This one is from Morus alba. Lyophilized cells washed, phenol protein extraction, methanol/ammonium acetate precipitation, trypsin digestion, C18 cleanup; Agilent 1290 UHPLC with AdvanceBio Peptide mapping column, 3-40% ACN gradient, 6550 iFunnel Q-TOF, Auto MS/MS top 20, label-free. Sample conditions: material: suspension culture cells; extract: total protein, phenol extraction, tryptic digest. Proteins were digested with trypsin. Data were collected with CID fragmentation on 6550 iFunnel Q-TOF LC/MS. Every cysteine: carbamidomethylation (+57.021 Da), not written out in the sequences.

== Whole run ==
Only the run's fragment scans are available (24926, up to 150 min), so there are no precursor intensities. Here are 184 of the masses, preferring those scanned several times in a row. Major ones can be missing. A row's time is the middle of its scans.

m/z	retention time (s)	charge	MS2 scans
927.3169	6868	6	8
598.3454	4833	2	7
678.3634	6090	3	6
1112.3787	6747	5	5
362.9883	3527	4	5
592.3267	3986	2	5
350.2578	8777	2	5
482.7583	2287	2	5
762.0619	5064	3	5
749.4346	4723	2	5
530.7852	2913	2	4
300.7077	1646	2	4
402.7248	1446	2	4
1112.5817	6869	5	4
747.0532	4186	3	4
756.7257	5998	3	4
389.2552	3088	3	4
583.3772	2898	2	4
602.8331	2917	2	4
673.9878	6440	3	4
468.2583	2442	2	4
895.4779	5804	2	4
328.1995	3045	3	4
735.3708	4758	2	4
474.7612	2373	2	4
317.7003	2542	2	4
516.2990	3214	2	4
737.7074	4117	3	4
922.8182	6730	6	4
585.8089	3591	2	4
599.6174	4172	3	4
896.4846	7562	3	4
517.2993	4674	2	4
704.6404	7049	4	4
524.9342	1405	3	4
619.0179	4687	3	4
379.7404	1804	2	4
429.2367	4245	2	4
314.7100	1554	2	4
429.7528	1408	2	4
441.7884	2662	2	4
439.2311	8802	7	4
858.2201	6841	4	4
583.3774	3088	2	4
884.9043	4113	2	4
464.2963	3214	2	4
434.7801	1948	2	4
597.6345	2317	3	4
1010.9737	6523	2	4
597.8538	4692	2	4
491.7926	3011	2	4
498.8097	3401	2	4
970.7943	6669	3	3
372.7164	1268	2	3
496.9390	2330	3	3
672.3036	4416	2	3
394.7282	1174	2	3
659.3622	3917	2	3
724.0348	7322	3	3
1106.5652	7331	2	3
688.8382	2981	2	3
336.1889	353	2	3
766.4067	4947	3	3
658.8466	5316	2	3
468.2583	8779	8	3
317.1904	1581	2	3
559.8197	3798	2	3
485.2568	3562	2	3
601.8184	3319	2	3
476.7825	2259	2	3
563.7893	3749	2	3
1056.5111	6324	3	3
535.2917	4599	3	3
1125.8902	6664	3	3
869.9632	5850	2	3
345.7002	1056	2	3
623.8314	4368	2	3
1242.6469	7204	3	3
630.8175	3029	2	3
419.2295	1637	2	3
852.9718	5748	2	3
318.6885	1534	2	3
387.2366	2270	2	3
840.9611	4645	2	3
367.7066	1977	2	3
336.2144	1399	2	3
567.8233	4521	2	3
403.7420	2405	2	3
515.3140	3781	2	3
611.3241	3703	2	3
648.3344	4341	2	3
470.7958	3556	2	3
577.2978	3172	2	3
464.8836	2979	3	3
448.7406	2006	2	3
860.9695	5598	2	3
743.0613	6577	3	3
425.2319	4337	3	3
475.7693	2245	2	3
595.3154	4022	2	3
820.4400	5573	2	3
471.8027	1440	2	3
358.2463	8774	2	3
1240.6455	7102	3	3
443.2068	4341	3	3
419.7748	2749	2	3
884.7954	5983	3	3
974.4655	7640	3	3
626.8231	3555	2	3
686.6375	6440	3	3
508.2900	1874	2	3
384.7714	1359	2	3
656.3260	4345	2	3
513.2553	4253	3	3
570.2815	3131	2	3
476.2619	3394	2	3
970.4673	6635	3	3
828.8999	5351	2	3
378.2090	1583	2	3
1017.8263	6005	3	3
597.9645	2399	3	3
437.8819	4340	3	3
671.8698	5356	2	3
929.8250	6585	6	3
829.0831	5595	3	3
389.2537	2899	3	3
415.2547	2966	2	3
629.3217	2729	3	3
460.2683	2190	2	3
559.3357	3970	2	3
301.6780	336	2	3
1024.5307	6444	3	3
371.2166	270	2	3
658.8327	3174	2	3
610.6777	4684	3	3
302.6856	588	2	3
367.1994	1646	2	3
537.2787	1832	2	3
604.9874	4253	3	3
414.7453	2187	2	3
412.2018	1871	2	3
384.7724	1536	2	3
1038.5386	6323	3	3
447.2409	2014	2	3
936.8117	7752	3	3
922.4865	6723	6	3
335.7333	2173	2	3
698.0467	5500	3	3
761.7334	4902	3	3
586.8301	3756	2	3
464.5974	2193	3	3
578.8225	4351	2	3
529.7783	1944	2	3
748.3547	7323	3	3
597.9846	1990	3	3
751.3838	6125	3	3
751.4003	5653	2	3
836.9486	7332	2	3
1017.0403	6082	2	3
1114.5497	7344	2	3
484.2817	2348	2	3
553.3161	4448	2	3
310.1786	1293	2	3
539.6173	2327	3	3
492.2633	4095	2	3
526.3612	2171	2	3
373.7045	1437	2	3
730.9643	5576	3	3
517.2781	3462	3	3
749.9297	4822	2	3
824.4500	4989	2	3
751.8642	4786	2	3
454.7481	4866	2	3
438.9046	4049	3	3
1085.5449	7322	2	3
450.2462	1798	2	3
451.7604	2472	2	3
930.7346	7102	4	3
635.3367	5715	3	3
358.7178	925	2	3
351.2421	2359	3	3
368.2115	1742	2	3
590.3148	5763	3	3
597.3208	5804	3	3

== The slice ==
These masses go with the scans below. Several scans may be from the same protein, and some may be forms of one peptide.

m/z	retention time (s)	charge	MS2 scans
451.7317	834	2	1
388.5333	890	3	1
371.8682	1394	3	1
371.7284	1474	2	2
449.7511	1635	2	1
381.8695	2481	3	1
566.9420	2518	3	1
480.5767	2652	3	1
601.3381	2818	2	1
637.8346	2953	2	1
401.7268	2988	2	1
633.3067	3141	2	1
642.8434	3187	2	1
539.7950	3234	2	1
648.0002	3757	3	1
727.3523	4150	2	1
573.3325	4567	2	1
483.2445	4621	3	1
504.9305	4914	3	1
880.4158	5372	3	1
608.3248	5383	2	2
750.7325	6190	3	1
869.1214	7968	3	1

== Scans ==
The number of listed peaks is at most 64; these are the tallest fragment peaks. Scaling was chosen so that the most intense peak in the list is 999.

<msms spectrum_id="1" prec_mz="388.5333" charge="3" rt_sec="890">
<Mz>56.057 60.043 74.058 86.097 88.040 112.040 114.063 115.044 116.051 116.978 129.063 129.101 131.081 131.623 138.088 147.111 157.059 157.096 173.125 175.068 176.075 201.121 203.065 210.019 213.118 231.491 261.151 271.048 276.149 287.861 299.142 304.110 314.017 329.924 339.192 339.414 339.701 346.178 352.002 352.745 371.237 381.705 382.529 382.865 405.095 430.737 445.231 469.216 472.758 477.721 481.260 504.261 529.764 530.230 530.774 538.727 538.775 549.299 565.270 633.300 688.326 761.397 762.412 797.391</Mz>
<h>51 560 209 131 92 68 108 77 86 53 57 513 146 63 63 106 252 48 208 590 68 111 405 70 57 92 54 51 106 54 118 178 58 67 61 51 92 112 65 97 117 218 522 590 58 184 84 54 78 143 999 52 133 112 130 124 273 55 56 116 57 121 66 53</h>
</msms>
Match: SDTVKEDIEK - almost certain
Source protein: Ran-binding protein 1-b-like protein (L484_007590, W9RUR3, Morus notabilis)
Explained peaks:
- 147.111: y1
- 74.058: y1++
- 276.149: y2
- 504.261: y4
- 633.300: y5
- 761.397: y6
- 430.737: y7++
- 481.260: y8++
- 538.775: y9++
- 203.065: b2
- 304.110: b3
- 129.101: y1-H2O
- 529.764: y9-H2O++
- 60.043: a1
- 175.068: a2
- 382.529: parent-H2O+++
- 86.097: imm. L/I
- 88.040: imm. D
- 382.865: parent-H2O+++ 13C

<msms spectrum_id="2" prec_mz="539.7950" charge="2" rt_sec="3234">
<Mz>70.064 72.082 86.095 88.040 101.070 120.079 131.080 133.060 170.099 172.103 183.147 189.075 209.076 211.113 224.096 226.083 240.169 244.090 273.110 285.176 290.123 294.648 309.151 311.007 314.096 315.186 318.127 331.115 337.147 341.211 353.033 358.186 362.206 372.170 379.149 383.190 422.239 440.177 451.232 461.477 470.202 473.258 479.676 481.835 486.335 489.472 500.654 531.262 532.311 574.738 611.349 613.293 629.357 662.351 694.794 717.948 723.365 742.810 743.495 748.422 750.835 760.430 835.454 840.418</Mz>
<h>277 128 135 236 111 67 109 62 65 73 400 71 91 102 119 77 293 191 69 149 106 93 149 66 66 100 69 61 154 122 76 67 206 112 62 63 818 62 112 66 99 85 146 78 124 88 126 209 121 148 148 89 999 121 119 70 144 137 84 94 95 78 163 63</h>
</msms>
Match: (pyro)-QAGPIPGINTK - highly likely
Source protein: Lactoylglutathione lyase (L484_018049, W9R364, Morus notabilis)
Explained peaks:
- 362.206: y3
- 532.311: y5
- 629.357: y6
- 315.186: y6++
- 337.147: b4
- 611.349: y6-H2O
- 70.064: imm. P
- 86.095: imm. L/I
- 101.070: imm. Q

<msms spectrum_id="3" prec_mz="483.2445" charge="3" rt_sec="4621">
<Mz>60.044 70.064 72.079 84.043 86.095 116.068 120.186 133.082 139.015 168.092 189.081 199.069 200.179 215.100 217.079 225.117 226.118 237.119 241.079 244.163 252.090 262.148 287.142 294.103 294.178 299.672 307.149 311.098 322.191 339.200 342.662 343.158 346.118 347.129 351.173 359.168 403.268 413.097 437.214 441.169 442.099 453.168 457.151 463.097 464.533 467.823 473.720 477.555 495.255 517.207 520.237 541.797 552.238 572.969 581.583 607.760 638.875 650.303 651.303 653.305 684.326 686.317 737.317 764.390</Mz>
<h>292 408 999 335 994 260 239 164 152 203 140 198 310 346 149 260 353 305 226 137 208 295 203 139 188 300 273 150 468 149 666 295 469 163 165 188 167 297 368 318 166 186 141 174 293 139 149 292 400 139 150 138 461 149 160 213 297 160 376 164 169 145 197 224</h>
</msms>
Match: TDEIPQIVN(deam)DFR - highly likely
Source protein: Putative 12-oxophytodienoate reductase 11 (L484_014299, W9S0R4, Morus notabilis) (or a close relative)
Explained peaks:
- 322.191: y2
- 437.214: y3
- 552.238: y4
- 651.303: y5
- 764.390: y6
- 495.255: y8++
- 217.079: b2
- 346.118: b3
- 684.326: b6
- 199.069: b2-H2O
- 339.200: IPQ internal
- 70.064: imm. P
- 72.079: imm. V
- 84.043: imm. E-H2O
- 86.095: imm. L/I

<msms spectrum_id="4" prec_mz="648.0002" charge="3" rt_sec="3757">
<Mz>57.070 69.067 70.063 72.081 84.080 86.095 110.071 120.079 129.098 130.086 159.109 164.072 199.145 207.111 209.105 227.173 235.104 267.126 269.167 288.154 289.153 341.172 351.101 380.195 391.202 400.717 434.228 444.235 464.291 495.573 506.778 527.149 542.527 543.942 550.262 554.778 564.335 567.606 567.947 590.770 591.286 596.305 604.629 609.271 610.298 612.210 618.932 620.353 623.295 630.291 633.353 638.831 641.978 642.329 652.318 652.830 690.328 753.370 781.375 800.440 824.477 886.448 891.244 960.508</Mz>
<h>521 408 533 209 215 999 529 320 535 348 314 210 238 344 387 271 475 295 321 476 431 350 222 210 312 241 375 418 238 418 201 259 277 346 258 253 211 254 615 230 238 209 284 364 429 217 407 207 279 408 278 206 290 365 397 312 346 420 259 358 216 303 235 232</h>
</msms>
Match: LGAAHLGLGHFDDAVSAYK - highly likely
Source protein: Heat shock protein STI (L484_019004, W9R4M6, Morus notabilis)
Explained peaks:
- 753.370: y7
- 690.328: y13++
- 886.448: y17++
- 620.353: b7
- 652.830: b13++
- 130.086: y1-NH3
- 642.329: parent-NH3+++
- 72.081: imm. V
- 84.080: imm. K-NH3
- 86.095: imm. L/I
- 110.071: imm. H
- 120.079: imm. F

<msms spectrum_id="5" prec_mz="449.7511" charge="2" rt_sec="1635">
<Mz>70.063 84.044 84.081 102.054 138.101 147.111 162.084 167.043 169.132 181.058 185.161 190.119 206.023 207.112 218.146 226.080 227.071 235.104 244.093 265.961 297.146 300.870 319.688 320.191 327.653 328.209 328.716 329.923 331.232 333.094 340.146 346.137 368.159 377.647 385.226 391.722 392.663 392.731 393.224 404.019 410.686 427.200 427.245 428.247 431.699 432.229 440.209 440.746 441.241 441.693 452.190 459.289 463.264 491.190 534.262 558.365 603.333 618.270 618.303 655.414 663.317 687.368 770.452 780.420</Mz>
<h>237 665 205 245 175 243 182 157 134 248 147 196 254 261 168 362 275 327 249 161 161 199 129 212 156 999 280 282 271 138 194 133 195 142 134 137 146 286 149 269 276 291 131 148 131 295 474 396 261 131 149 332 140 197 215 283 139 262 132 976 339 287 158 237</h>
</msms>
Match: ENPVQLAK - almost certain
Source protein: Putative transcription factor PosF21 (L484_019401, W9SFG5, Morus notabilis)
Explained peaks:
- 147.111: y1
- 218.146: y2
- 331.232: y3
- 459.289: y4
- 558.365: y5
- 655.414: y6
- 328.209: y6++
- 385.226: y7++
- 244.093: b2
- 440.209: b4
- 226.080: b2-H2O
- 227.071: b2-NH3
- 102.054: a1
- 440.746: parent-H2O++
- 441.241: parent-NH3++
- 70.063: imm. P
- 84.044: imm. E-H2O
- 84.081: imm. K-NH3

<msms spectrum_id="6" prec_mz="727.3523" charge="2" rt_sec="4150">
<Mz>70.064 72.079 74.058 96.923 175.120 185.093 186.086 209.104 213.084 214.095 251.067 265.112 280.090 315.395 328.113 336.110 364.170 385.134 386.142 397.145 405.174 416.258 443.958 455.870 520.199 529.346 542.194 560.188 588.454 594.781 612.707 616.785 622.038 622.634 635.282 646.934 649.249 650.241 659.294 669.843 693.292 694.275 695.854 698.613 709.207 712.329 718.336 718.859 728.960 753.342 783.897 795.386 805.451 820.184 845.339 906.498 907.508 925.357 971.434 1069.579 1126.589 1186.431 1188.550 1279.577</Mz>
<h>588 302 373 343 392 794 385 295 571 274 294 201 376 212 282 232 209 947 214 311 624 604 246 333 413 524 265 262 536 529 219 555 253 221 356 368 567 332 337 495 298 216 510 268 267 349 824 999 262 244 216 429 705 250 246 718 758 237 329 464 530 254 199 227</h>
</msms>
Match: DPDGYTFELIQR - almost certain
Source protein: Lactoylglutathione lyase (L484_018049, W9R364, Morus notabilis)
Explained peaks:
- 175.120: y1
- 416.258: y3
- 529.346: y4
- 805.451: y6
- 906.498: y7
- 1069.579: y8
- 1126.589: y9
- 669.843: y11++
- 213.084: b2
- 328.113: b3
- 385.134: b4
- 649.249: b6
- 925.357: b8
- 1279.577: b11
- 185.093: a2
- 718.336: parent-H2O++
- 70.064: imm. P
- 907.508: y7 13C

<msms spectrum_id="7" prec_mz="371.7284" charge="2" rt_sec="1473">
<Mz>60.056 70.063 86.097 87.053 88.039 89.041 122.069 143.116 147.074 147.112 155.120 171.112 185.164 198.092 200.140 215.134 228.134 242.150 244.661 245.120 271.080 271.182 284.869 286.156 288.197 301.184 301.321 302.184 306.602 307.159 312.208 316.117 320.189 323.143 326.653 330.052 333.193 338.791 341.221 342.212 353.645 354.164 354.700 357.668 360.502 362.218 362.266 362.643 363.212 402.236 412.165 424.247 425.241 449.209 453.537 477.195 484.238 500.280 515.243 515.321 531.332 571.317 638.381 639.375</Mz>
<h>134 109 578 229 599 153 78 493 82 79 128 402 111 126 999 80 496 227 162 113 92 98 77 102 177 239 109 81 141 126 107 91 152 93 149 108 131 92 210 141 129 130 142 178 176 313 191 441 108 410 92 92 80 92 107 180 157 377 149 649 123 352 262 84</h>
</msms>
Match: NLITPGK - highly likely
Source protein: Cysteine synthase (L484_012393, W9QLN4, Morus notabilis)
Explained peaks:
- 147.112: y1
- 301.184: y3
- 402.236: y4
- 515.321: y5
- 228.134: b2
- 341.221: b3
- 425.241: b4-NH3
- 200.140: a2
- 363.212: parent-NH3++
- 70.063: imm. P
- 86.097: imm. L/I

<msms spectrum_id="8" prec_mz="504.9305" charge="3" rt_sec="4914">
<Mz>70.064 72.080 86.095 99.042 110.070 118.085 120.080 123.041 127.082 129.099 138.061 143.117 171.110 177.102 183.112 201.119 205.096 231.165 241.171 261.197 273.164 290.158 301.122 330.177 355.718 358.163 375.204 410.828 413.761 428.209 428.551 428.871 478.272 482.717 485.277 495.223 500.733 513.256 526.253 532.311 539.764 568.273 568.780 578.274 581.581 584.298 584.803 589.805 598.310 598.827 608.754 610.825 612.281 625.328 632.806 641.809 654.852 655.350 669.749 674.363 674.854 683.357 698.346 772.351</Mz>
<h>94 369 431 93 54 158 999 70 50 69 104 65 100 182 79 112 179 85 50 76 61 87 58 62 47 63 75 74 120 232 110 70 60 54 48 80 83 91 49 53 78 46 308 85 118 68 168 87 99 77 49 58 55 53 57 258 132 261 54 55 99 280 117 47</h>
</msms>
Match: FGLGLHLYHEDLV - almost certain
Source protein: DNA repair RAD52-like protein (L484_012654, W9SK35, Morus notabilis)
Explained peaks:
- 118.085: y1
- 513.256: y8++
- 598.310: y10++
- 654.852: y11++
- 683.357: y12++
- 205.096: b2
- 375.204: b4
- 584.298: b10++
- 641.809: b11++
- 698.346: b12++
- 674.363: y12-H2O++
- 632.806: b11-H2O++
- 177.102: a2
- 143.117: GL-CO internal
- 171.110: GL internal
- 72.080: imm. V
- 86.095: imm. L/I
- 110.070: imm. H
- 120.080: imm. F

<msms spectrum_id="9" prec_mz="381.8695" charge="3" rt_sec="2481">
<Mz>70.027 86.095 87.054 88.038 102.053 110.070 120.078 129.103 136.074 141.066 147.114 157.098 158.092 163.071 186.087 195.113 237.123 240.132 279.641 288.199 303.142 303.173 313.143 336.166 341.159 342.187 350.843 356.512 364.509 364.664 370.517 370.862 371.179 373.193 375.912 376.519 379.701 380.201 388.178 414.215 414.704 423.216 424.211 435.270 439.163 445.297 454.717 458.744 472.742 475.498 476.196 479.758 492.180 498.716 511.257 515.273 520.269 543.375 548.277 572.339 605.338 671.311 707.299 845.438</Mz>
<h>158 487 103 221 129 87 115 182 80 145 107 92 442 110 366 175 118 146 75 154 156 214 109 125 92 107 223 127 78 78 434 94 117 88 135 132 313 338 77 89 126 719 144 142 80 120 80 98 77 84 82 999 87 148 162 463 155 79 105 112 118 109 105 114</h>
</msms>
Match: NALSGEHFLR - almost certain
Source protein: Uncharacterized RNA-binding protein (L484_011062, W9QU11, Morus notabilis)
Explained peaks:
- 288.199: y2
- 435.270: y3
- 379.701: y6++
- 423.216: y7++
- 479.758: y8++
- 515.273: y9++
- 186.087: b2
- 342.187: y5-H2O++
- 414.215: y7-H2O++
- 414.704: y7-NH3++
- 87.054: a1
- 158.092: a2
- 86.095: imm. L/I
- 110.070: imm. H
- 120.078: imm. F

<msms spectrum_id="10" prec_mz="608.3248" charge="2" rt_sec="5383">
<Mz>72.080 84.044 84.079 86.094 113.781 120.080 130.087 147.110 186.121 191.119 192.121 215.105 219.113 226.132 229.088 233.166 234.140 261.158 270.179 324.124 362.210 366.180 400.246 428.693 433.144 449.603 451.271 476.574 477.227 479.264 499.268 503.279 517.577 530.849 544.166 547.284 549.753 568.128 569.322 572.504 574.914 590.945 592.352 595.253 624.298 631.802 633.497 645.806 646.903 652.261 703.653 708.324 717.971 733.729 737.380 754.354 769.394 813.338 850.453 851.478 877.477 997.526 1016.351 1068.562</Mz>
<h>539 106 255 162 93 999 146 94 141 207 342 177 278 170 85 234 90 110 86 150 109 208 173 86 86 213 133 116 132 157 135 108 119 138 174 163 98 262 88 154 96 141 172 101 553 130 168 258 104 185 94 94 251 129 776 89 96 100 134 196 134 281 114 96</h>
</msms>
Match: no peptide assigned

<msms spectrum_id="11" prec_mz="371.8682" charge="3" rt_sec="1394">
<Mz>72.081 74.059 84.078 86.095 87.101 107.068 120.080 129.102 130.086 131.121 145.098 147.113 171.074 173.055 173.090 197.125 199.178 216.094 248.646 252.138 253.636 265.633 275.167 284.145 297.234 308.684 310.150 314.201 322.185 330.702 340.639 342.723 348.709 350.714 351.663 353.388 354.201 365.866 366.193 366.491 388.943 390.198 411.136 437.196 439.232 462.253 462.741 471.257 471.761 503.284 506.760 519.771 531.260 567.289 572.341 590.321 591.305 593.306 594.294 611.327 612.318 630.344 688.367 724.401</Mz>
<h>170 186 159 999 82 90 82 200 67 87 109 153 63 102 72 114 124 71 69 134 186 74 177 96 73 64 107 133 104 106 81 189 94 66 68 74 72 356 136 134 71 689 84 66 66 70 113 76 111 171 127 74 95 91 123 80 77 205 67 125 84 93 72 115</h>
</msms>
Match: TAHLTSLDGAK - almost certain
Source protein: NAD-dependent epimerase/dehydratase domain-containing protein (L484_015312, W9RTJ3, Morus notabilis)
Explained peaks:
- 147.113: y1
- 74.059: y1++
- 275.167: y3
- 390.198: y4
- 503.284: y5
- 590.321: y6
- 471.257: y9++
- 173.090: b2
- 310.150: b3
- 611.327: b6
- 724.401: b7
- 129.102: y1-H2O
- 130.086: y1-NH3
- 462.253: y9-H2O++
- 462.741: y9-NH3++
- 253.636: b5-H2O++
- 593.306: b6-H2O
- 145.098: a2
- 365.866: parent-H2O+++
- 366.193: parent-NH3+++
- 173.055: DG internal
- 322.185: AHL internal
- 439.232: HLTS internal
- 86.095: imm. L/I

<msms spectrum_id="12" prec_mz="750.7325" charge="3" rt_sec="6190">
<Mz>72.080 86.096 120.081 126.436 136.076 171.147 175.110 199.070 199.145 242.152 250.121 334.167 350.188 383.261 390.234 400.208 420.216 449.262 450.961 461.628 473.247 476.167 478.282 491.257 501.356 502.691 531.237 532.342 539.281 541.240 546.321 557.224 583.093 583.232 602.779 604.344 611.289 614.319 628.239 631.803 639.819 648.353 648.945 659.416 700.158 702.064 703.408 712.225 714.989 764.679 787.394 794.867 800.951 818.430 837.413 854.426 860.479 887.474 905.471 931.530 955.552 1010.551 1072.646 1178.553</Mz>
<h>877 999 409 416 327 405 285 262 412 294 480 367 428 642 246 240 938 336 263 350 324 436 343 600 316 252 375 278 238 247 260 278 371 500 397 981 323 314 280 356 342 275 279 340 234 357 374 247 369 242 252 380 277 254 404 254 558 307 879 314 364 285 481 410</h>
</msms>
Match: VVLAYLNSLVGSESDVLASASR - highly likely
Source protein: Protein disulfide-isomerase (L484_007658, W9RV77, Morus notabilis)
Explained peaks:
- 420.216: y4
- 491.257: y5
- 604.344: y6
- 703.408: y7
- 818.430: y8
- 905.471: y9
- 1178.553: y12
- 199.145: b2
- 383.261: b4
- 546.321: b5
- 659.416: b6
- 860.479: b8
- 1072.646: b10
- 473.247: y5-H2O
- 887.474: y9-H2O
- 787.394: y16-H2O++
- 955.552: b9-H2O
- 171.147: a2
- 72.080: imm. V
- 86.096: imm. L/I
- 136.076: imm. Y

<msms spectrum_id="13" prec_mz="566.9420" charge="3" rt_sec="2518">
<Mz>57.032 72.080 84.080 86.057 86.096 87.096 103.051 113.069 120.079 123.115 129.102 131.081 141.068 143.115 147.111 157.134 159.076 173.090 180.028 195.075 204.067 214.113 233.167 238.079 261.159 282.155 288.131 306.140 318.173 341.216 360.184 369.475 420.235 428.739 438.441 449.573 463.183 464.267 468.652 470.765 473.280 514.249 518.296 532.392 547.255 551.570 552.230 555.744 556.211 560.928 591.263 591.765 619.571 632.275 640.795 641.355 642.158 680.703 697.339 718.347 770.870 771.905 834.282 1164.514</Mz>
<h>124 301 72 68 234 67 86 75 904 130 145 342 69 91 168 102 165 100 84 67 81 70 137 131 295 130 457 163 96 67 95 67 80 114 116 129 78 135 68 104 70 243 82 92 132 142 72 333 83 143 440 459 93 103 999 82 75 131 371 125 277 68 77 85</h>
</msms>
Match: GTFIVAGGYDREDGNK - almost certain
Source protein: Putative 12-oxophytodienoate reductase 11 (L484_014299, W9S0R4, Morus notabilis)
Explained peaks:
- 147.111: y1
- 261.159: y2
- 131.081: y2++
- 318.173: y3
- 718.347: y6
- 555.744: y10++
- 591.263: y11++
- 640.795: y12++
- 697.339: y13++
- 770.870: y14++
- 514.249: y14+++
- 159.076: b2
- 306.140: b3
- 518.296: b5
- 129.102: y1-H2O
- 632.275: y12-NH3++
- 141.068: b2-H2O
- 288.131: b3-H2O
- 560.928: parent-H2O+++
- 341.216: IVAG internal
- 72.080: imm. V
- 84.080: imm. K-NH3
- 86.096: imm. L/I
- 120.079: imm. F
- 591.765: y11++ 13C

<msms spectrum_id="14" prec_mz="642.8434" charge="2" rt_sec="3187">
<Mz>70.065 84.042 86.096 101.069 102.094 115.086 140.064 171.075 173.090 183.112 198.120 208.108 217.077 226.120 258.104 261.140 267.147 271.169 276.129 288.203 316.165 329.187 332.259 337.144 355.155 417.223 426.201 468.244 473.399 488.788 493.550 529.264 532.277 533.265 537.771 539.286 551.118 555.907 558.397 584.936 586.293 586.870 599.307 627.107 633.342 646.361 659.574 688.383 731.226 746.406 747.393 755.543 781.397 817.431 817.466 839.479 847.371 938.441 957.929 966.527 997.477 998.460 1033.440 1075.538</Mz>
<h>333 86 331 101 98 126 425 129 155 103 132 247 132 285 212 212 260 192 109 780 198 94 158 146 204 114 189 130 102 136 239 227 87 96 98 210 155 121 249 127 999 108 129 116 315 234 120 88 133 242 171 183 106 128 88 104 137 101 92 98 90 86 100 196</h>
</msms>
Match: LPQEATIEDLR - almost certain
Source protein: Uncharacterized RNA-binding protein (L484_011062, W9QU11, Morus notabilis)
Explained peaks:
- 288.203: y2
- 532.277: y4
- 746.406: y6
- 817.431: y7
- 537.771: y9++
- 586.293: y10++
- 468.244: b4
- 539.286: b5
- 997.477: b9
- 529.264: y9-NH3++
- 426.201: PQEA internal
- 70.065: imm. P
- 86.096: imm. L/I
- 101.069: imm. Q

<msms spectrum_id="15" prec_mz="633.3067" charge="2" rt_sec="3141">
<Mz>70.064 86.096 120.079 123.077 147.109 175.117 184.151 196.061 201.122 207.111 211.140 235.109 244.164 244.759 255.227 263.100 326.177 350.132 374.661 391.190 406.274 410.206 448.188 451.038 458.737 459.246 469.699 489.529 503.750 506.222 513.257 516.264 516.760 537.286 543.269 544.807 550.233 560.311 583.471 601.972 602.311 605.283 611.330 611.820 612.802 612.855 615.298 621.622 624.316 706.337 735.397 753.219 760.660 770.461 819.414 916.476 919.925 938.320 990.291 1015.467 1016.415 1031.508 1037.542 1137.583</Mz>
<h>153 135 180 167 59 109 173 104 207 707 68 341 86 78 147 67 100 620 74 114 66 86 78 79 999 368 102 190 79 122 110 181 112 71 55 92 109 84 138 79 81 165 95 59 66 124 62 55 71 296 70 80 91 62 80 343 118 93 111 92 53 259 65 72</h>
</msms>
Match: SFDPITVDTDR - almost certain
Source protein: Protein disulfide-isomerase (L484_007658, W9RV77, Morus notabilis)
Explained peaks:
- 175.117: y1
- 391.190: y3
- 506.222: y4
- 605.283: y5
- 706.337: y6
- 819.414: y7
- 410.206: y7++
- 916.476: y8
- 458.737: y8++
- 1031.508: y9
- 235.109: b2
- 350.132: b3
- 207.111: a2
- 201.122: TV internal
- 263.100: FD internal
- 70.064: imm. P
- 86.096: imm. L/I
- 120.079: imm. F

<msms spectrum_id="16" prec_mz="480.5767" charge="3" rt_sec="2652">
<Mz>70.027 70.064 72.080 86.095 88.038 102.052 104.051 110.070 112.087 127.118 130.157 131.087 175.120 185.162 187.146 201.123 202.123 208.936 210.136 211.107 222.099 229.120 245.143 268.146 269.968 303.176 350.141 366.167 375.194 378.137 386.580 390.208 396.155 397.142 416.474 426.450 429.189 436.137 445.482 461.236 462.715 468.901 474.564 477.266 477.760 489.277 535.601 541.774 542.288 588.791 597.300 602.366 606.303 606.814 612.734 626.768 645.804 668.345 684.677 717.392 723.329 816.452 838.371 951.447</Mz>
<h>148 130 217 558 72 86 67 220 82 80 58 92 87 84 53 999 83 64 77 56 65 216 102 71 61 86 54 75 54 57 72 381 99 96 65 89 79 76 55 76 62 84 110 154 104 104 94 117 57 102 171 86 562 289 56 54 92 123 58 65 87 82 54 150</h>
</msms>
Match: DLEEHVDIVSQR - almost certain
Source protein: Uncharacterized protein (L484_013084, W9RQ59, Morus notabilis)
Explained peaks:
- 175.120: y1
- 303.176: y2
- 390.208: y3
- 489.277: y4
- 245.143: y4++
- 602.366: y5
- 717.392: y6
- 816.452: y7
- 477.266: y8++
- 541.774: y9++
- 606.303: y10++
- 229.120: b2
- 723.329: b6
- 838.371: b7
- 951.447: b8
- 597.300: y10-H2O++
- 211.107: b2-H2O
- 88.038: a1
- 201.123: a2
- 474.564: parent-H2O+++
- 396.155: EEH internal
- 72.080: imm. V
- 86.095: imm. L/I
- 110.070: imm. H
- 112.087: imm. R-NH3

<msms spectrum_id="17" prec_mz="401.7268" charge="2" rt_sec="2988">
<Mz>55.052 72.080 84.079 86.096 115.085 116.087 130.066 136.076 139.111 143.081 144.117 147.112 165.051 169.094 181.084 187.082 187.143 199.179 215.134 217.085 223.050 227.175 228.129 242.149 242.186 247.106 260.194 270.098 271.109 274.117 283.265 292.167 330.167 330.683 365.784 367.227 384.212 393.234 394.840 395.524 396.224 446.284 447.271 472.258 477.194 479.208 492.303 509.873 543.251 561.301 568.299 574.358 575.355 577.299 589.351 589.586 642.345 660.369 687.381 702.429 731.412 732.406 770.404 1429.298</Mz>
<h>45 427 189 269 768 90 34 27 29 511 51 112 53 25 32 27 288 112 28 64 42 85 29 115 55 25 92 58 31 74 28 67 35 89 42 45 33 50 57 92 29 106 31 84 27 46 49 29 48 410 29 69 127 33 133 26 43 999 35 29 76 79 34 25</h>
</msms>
Match: AAVDWLK - almost certain
Source protein: Protein usf (L484_011926, W9QIC5, Morus notabilis)
Explained peaks:
- 147.112: y1
- 260.194: y2
- 446.284: y3
- 561.301: y4
- 660.369: y5
- 330.683: y5++
- 731.412: y6
- 143.081: b2
- 242.149: b3
- 543.251: b5
- 242.186: y2-H2O
- 115.085: a2
- 72.080: imm. V
- 84.079: imm. K-NH3
- 86.096: imm. L/I
- 116.087: a2 13C

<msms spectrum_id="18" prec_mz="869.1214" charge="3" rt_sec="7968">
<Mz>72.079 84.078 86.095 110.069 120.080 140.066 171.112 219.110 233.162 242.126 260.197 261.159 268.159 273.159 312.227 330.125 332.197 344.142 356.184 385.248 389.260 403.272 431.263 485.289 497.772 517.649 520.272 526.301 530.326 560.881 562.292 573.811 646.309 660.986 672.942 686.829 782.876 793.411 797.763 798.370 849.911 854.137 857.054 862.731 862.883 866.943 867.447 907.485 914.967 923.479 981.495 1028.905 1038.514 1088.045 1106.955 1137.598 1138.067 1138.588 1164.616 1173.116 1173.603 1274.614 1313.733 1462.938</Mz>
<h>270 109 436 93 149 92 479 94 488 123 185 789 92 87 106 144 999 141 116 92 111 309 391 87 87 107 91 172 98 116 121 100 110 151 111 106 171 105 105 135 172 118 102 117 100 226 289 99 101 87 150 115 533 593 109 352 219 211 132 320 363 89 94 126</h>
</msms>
Match: LFAVVDDIFCLFNGHIENVAALK - highly likely
Source protein: DUF3700 domain-containing protein (L484_013333, W9S8D5, Morus notabilis)
Explained peaks:
- 260.197: y2
- 526.301: y10++
- 793.411: y14++
- 866.943: y15++
- 923.479: y16++
- 1038.514: y18++
- 1088.045: y19++
- 1137.598: y20++
- 1173.116: y21++
- 261.159: b2
- 332.197: b3
- 431.263: b4
- 530.326: b5
- 1138.067: b20++
- 1173.603: b21++
- 385.248: y4-NH3
- 914.967: y16-NH3++
- 233.162: a2
- 403.272: a4
- 171.112: AV internal
- 344.142: DDI internal
- 72.079: imm. V
- 86.095: imm. L/I
- 110.069: imm. H
- 120.080: imm. F
- 867.447: y15++ 13C

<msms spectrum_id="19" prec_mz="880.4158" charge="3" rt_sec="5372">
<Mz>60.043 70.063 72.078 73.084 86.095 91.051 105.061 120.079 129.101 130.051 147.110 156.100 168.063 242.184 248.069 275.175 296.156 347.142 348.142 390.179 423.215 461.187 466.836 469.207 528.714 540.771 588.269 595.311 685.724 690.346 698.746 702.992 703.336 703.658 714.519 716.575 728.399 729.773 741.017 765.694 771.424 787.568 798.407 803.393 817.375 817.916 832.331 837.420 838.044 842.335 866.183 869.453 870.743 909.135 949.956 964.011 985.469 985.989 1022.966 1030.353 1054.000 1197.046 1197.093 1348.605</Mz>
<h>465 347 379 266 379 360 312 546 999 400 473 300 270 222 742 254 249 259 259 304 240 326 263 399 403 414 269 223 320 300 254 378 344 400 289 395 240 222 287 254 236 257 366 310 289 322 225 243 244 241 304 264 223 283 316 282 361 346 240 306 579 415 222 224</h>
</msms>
Match: SCVWHAADFADGELKDELFCIR - highly likely
Source protein: Ran-binding protein 1-b-like protein (L484_007590, W9RUR3, Morus notabilis)
Explained peaks:
- 595.311: y4
- 837.420: y6
- 540.771: y8++
- 690.346: y11++
- 949.956: y16++
- 985.469: y17++
- 1054.000: y18++
- 248.069: b2
- 347.142: b3
- 1022.966: b18++
- 528.714: b9-H2O++
- 423.215: VWH internal
- 60.043: imm. S
- 72.078: imm. V
- 86.095: imm. L/I
- 120.079: imm. F

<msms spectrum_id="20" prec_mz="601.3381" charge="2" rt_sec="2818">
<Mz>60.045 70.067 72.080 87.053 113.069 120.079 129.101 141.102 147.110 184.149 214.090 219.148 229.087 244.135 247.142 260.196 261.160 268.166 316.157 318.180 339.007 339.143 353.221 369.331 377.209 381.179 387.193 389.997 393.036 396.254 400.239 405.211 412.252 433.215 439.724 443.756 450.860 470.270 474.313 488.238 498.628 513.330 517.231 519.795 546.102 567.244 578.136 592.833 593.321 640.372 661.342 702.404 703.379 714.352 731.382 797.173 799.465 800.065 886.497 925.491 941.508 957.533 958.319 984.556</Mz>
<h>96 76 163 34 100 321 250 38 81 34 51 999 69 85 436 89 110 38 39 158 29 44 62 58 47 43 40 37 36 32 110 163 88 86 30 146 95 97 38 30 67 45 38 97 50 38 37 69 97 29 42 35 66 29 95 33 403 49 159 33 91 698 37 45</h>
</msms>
Match: RFELNAPLNK - highly likely
Source protein: Putative 12-oxophytodienoate reductase 11 (L484_014299, W9S0R4, Morus notabilis)
Explained peaks:
- 147.110: y1
- 261.160: y2
- 433.215: b3
- 731.382: b6
- 941.508: b8
- 129.101: y1-H2O
- 714.352: b6-NH3
- 703.379: a6
- 592.833: parent-NH3++
- 70.067: imm. P
- 87.053: imm. N
- 120.079: imm. F

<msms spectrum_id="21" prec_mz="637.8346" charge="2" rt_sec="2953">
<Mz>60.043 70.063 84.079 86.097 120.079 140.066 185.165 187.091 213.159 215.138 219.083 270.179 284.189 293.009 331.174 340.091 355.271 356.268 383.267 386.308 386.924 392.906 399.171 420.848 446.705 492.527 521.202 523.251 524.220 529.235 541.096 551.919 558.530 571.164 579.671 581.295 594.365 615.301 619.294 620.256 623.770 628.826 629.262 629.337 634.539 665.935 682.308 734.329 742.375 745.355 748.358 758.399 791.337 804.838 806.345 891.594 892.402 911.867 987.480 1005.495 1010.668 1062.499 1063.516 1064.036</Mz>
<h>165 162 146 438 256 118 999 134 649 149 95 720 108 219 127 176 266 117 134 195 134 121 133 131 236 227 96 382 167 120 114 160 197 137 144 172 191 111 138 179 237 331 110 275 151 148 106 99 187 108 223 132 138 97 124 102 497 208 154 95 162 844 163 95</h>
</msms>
Match: LVGLTGDSDEIR - almost certain
Source protein: Protein SCO1-1-like protein (L484_016393, W9RMZ7, Morus notabilis)
Explained peaks:
- 619.294: y5
- 734.329: y6
- 892.402: y8
- 446.705: y8++
- 1005.495: y9
- 1062.499: y10
- 581.295: y11++
- 213.159: b2
- 270.179: b3
- 383.267: b4
- 987.480: b10
- 523.251: y10-NH3++
- 185.165: a2
- 355.271: a4
- 628.826: parent-H2O++
- 215.138: LT internal
- 86.097: imm. L/I

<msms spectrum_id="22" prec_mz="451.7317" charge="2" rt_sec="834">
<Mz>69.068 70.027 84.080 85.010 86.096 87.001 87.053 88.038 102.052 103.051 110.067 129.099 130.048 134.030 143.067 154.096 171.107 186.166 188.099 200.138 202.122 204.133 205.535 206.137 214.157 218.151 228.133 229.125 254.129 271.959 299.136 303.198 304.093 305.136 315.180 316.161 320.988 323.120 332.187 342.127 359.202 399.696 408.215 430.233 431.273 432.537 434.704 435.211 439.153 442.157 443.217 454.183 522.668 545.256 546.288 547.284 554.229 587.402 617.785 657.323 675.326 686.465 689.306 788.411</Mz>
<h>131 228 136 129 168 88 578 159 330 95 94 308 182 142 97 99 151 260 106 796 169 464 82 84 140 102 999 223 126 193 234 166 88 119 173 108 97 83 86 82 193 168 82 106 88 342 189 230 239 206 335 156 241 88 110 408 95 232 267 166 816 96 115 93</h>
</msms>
Match: NIEDVQGK - almost certain
Source protein: Ubiquitin receptor RAD23 (L484_004410, W9SKK2, Morus notabilis)
Explained peaks:
- 204.133: y2
- 332.187: y3
- 546.288: y5
- 675.326: y6
- 788.411: y7
- 228.133: b2
- 657.323: y6-H2O
- 200.138: a2
- 443.217: parent-NH3++
- 84.080: imm. K-NH3
- 86.096: imm. L/I
- 88.038: imm. D

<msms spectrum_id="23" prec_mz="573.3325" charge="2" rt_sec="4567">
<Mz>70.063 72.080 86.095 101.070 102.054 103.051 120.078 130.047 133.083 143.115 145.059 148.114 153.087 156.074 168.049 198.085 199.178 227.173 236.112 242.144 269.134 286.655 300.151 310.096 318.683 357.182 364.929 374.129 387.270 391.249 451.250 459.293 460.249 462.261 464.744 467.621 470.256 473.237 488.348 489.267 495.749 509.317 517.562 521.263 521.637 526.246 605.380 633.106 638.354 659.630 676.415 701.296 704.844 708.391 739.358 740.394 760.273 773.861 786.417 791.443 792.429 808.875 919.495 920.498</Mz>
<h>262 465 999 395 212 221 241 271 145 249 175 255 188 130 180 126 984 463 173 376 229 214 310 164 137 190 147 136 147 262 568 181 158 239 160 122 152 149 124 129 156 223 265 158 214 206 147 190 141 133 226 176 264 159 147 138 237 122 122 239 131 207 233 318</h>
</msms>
Match: ILQDAFAVLR - highly likely
Source protein: Adenylyl cyclase-associated protein (L484_027433, W9S8N2, Morus notabilis)
Explained peaks:
- 387.270: y3
- 605.380: y5
- 676.415: y6
- 791.443: y7
- 919.495: y8
- 460.249: y8++
- 227.173: b2
- 470.256: b4
- 451.250: y8-H2O++
- 199.178: a2
- 72.080: imm. V
- 86.095: imm. L/I
- 101.070: imm. Q
- 120.078: imm. F

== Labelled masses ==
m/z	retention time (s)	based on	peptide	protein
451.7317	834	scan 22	NIEDVQGK	Ubiquitin receptor RAD23 (W9SKK2)
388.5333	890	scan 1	SDTVKEDIEK	Ran-binding protein 1-b-like protein (W9RUR3)
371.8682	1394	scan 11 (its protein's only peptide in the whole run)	TAHLTSLDGAK	NAD-dependent epimerase/dehydratase domain-containing protein (W9RTJ3) (rests on one peptide)
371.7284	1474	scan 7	NLITPGK	Cysteine synthase (W9QLN4)
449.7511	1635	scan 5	ENPVQLAK	Putative transcription factor PosF21 (W9SFG5)
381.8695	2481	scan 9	NALSGEHFLR	Uncharacterized RNA-binding protein (W9QU11)
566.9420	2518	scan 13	GTFIVAGGYDREDGNK	Putative 12-oxophytodienoate reductase 11 (W9S0R4)
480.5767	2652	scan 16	DLEEHVDIVSQR	Uncharacterized protein (W9RQ59)
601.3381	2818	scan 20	RFELNAPLNK	Putative 12-oxophytodienoate reductase 11 (W9S0R4)
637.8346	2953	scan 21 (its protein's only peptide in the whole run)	LVGLTGDSDEIR	Protein SCO1-1-like protein (W9RMZ7) (rests on one peptide)
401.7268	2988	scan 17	AAVDWLK	Protein usf (W9QIC5)
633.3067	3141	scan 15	SFDPITVDTDR	Protein disulfide-isomerase (W9RV77)
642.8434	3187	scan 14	LPQEATIEDLR	Uncharacterized RNA-binding protein (W9QU11)
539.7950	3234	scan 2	(pyro)-QAGPIPGINTK	Lactoylglutathione lyase (W9R364)
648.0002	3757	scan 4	LGAAHLGLGHFDDAVSAYK	Heat shock protein STI (W9R4M6)
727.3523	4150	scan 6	DPDGYTFELIQR	Lactoylglutathione lyase (W9R364)
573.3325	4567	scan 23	ILQDAFAVLR	Adenylyl cyclase-associated protein (W9S8N2)
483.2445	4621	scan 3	TDEIPQIVN(deam)DFR	Putative 12-oxophytodienoate reductase 11 (W9S0R4) (or a close relative)
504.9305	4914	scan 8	FGLGLHLYHEDLV	DNA repair RAD52-like protein (W9SK35)
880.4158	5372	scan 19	SCVWHAADFADGELKDELFCIR	Ran-binding protein 1-b-like protein (W9RUR3)
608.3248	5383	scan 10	unassigned	-
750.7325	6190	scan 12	VVLAYLNSLVGSESDVLASASR	Protein disulfide-isomerase (W9RV77)
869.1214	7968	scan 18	LFAVVDDIFCLFNGHIENVAALK	DUF3700 domain-containing protein (W9S8D5)

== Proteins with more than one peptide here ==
- Scans 1 and 19: 2 peptides of Ran-binding protein 1-b-like protein (L484_007590, W9RUR3, Morus notabilis). These scans cover residues 116-137 and 204-213 of its 222 residues.
- Scans 2 and 6: 2 peptides of Lactoylglutathione lyase (L484_018049, W9R364, Morus notabilis). These scans cover residues 139-150 and 257-267 of its 295 residues.
- Scans 3, 13 and 20: 3 peptides of Putative 12-oxophytodienoate reductase 11 (L484_014299, W9S0R4, Morus notabilis). These scans cover residues 155-166, 298-313 and 338-347 of its 372 residues. 1 of the peptides could also come from a close relative.
- Scans 9 and 14: 2 peptides of Uncharacterized RNA-binding protein (L484_011062, W9QU11, Morus notabilis). These scans cover residues 59-68 and 232-242 of its 360 residues.
- Scans 12 and 15: 2 peptides of Protein disulfide-isomerase (L484_007658, W9RV77, Morus notabilis). These scans cover residues 223-244 and 519-529 of its 583 residues.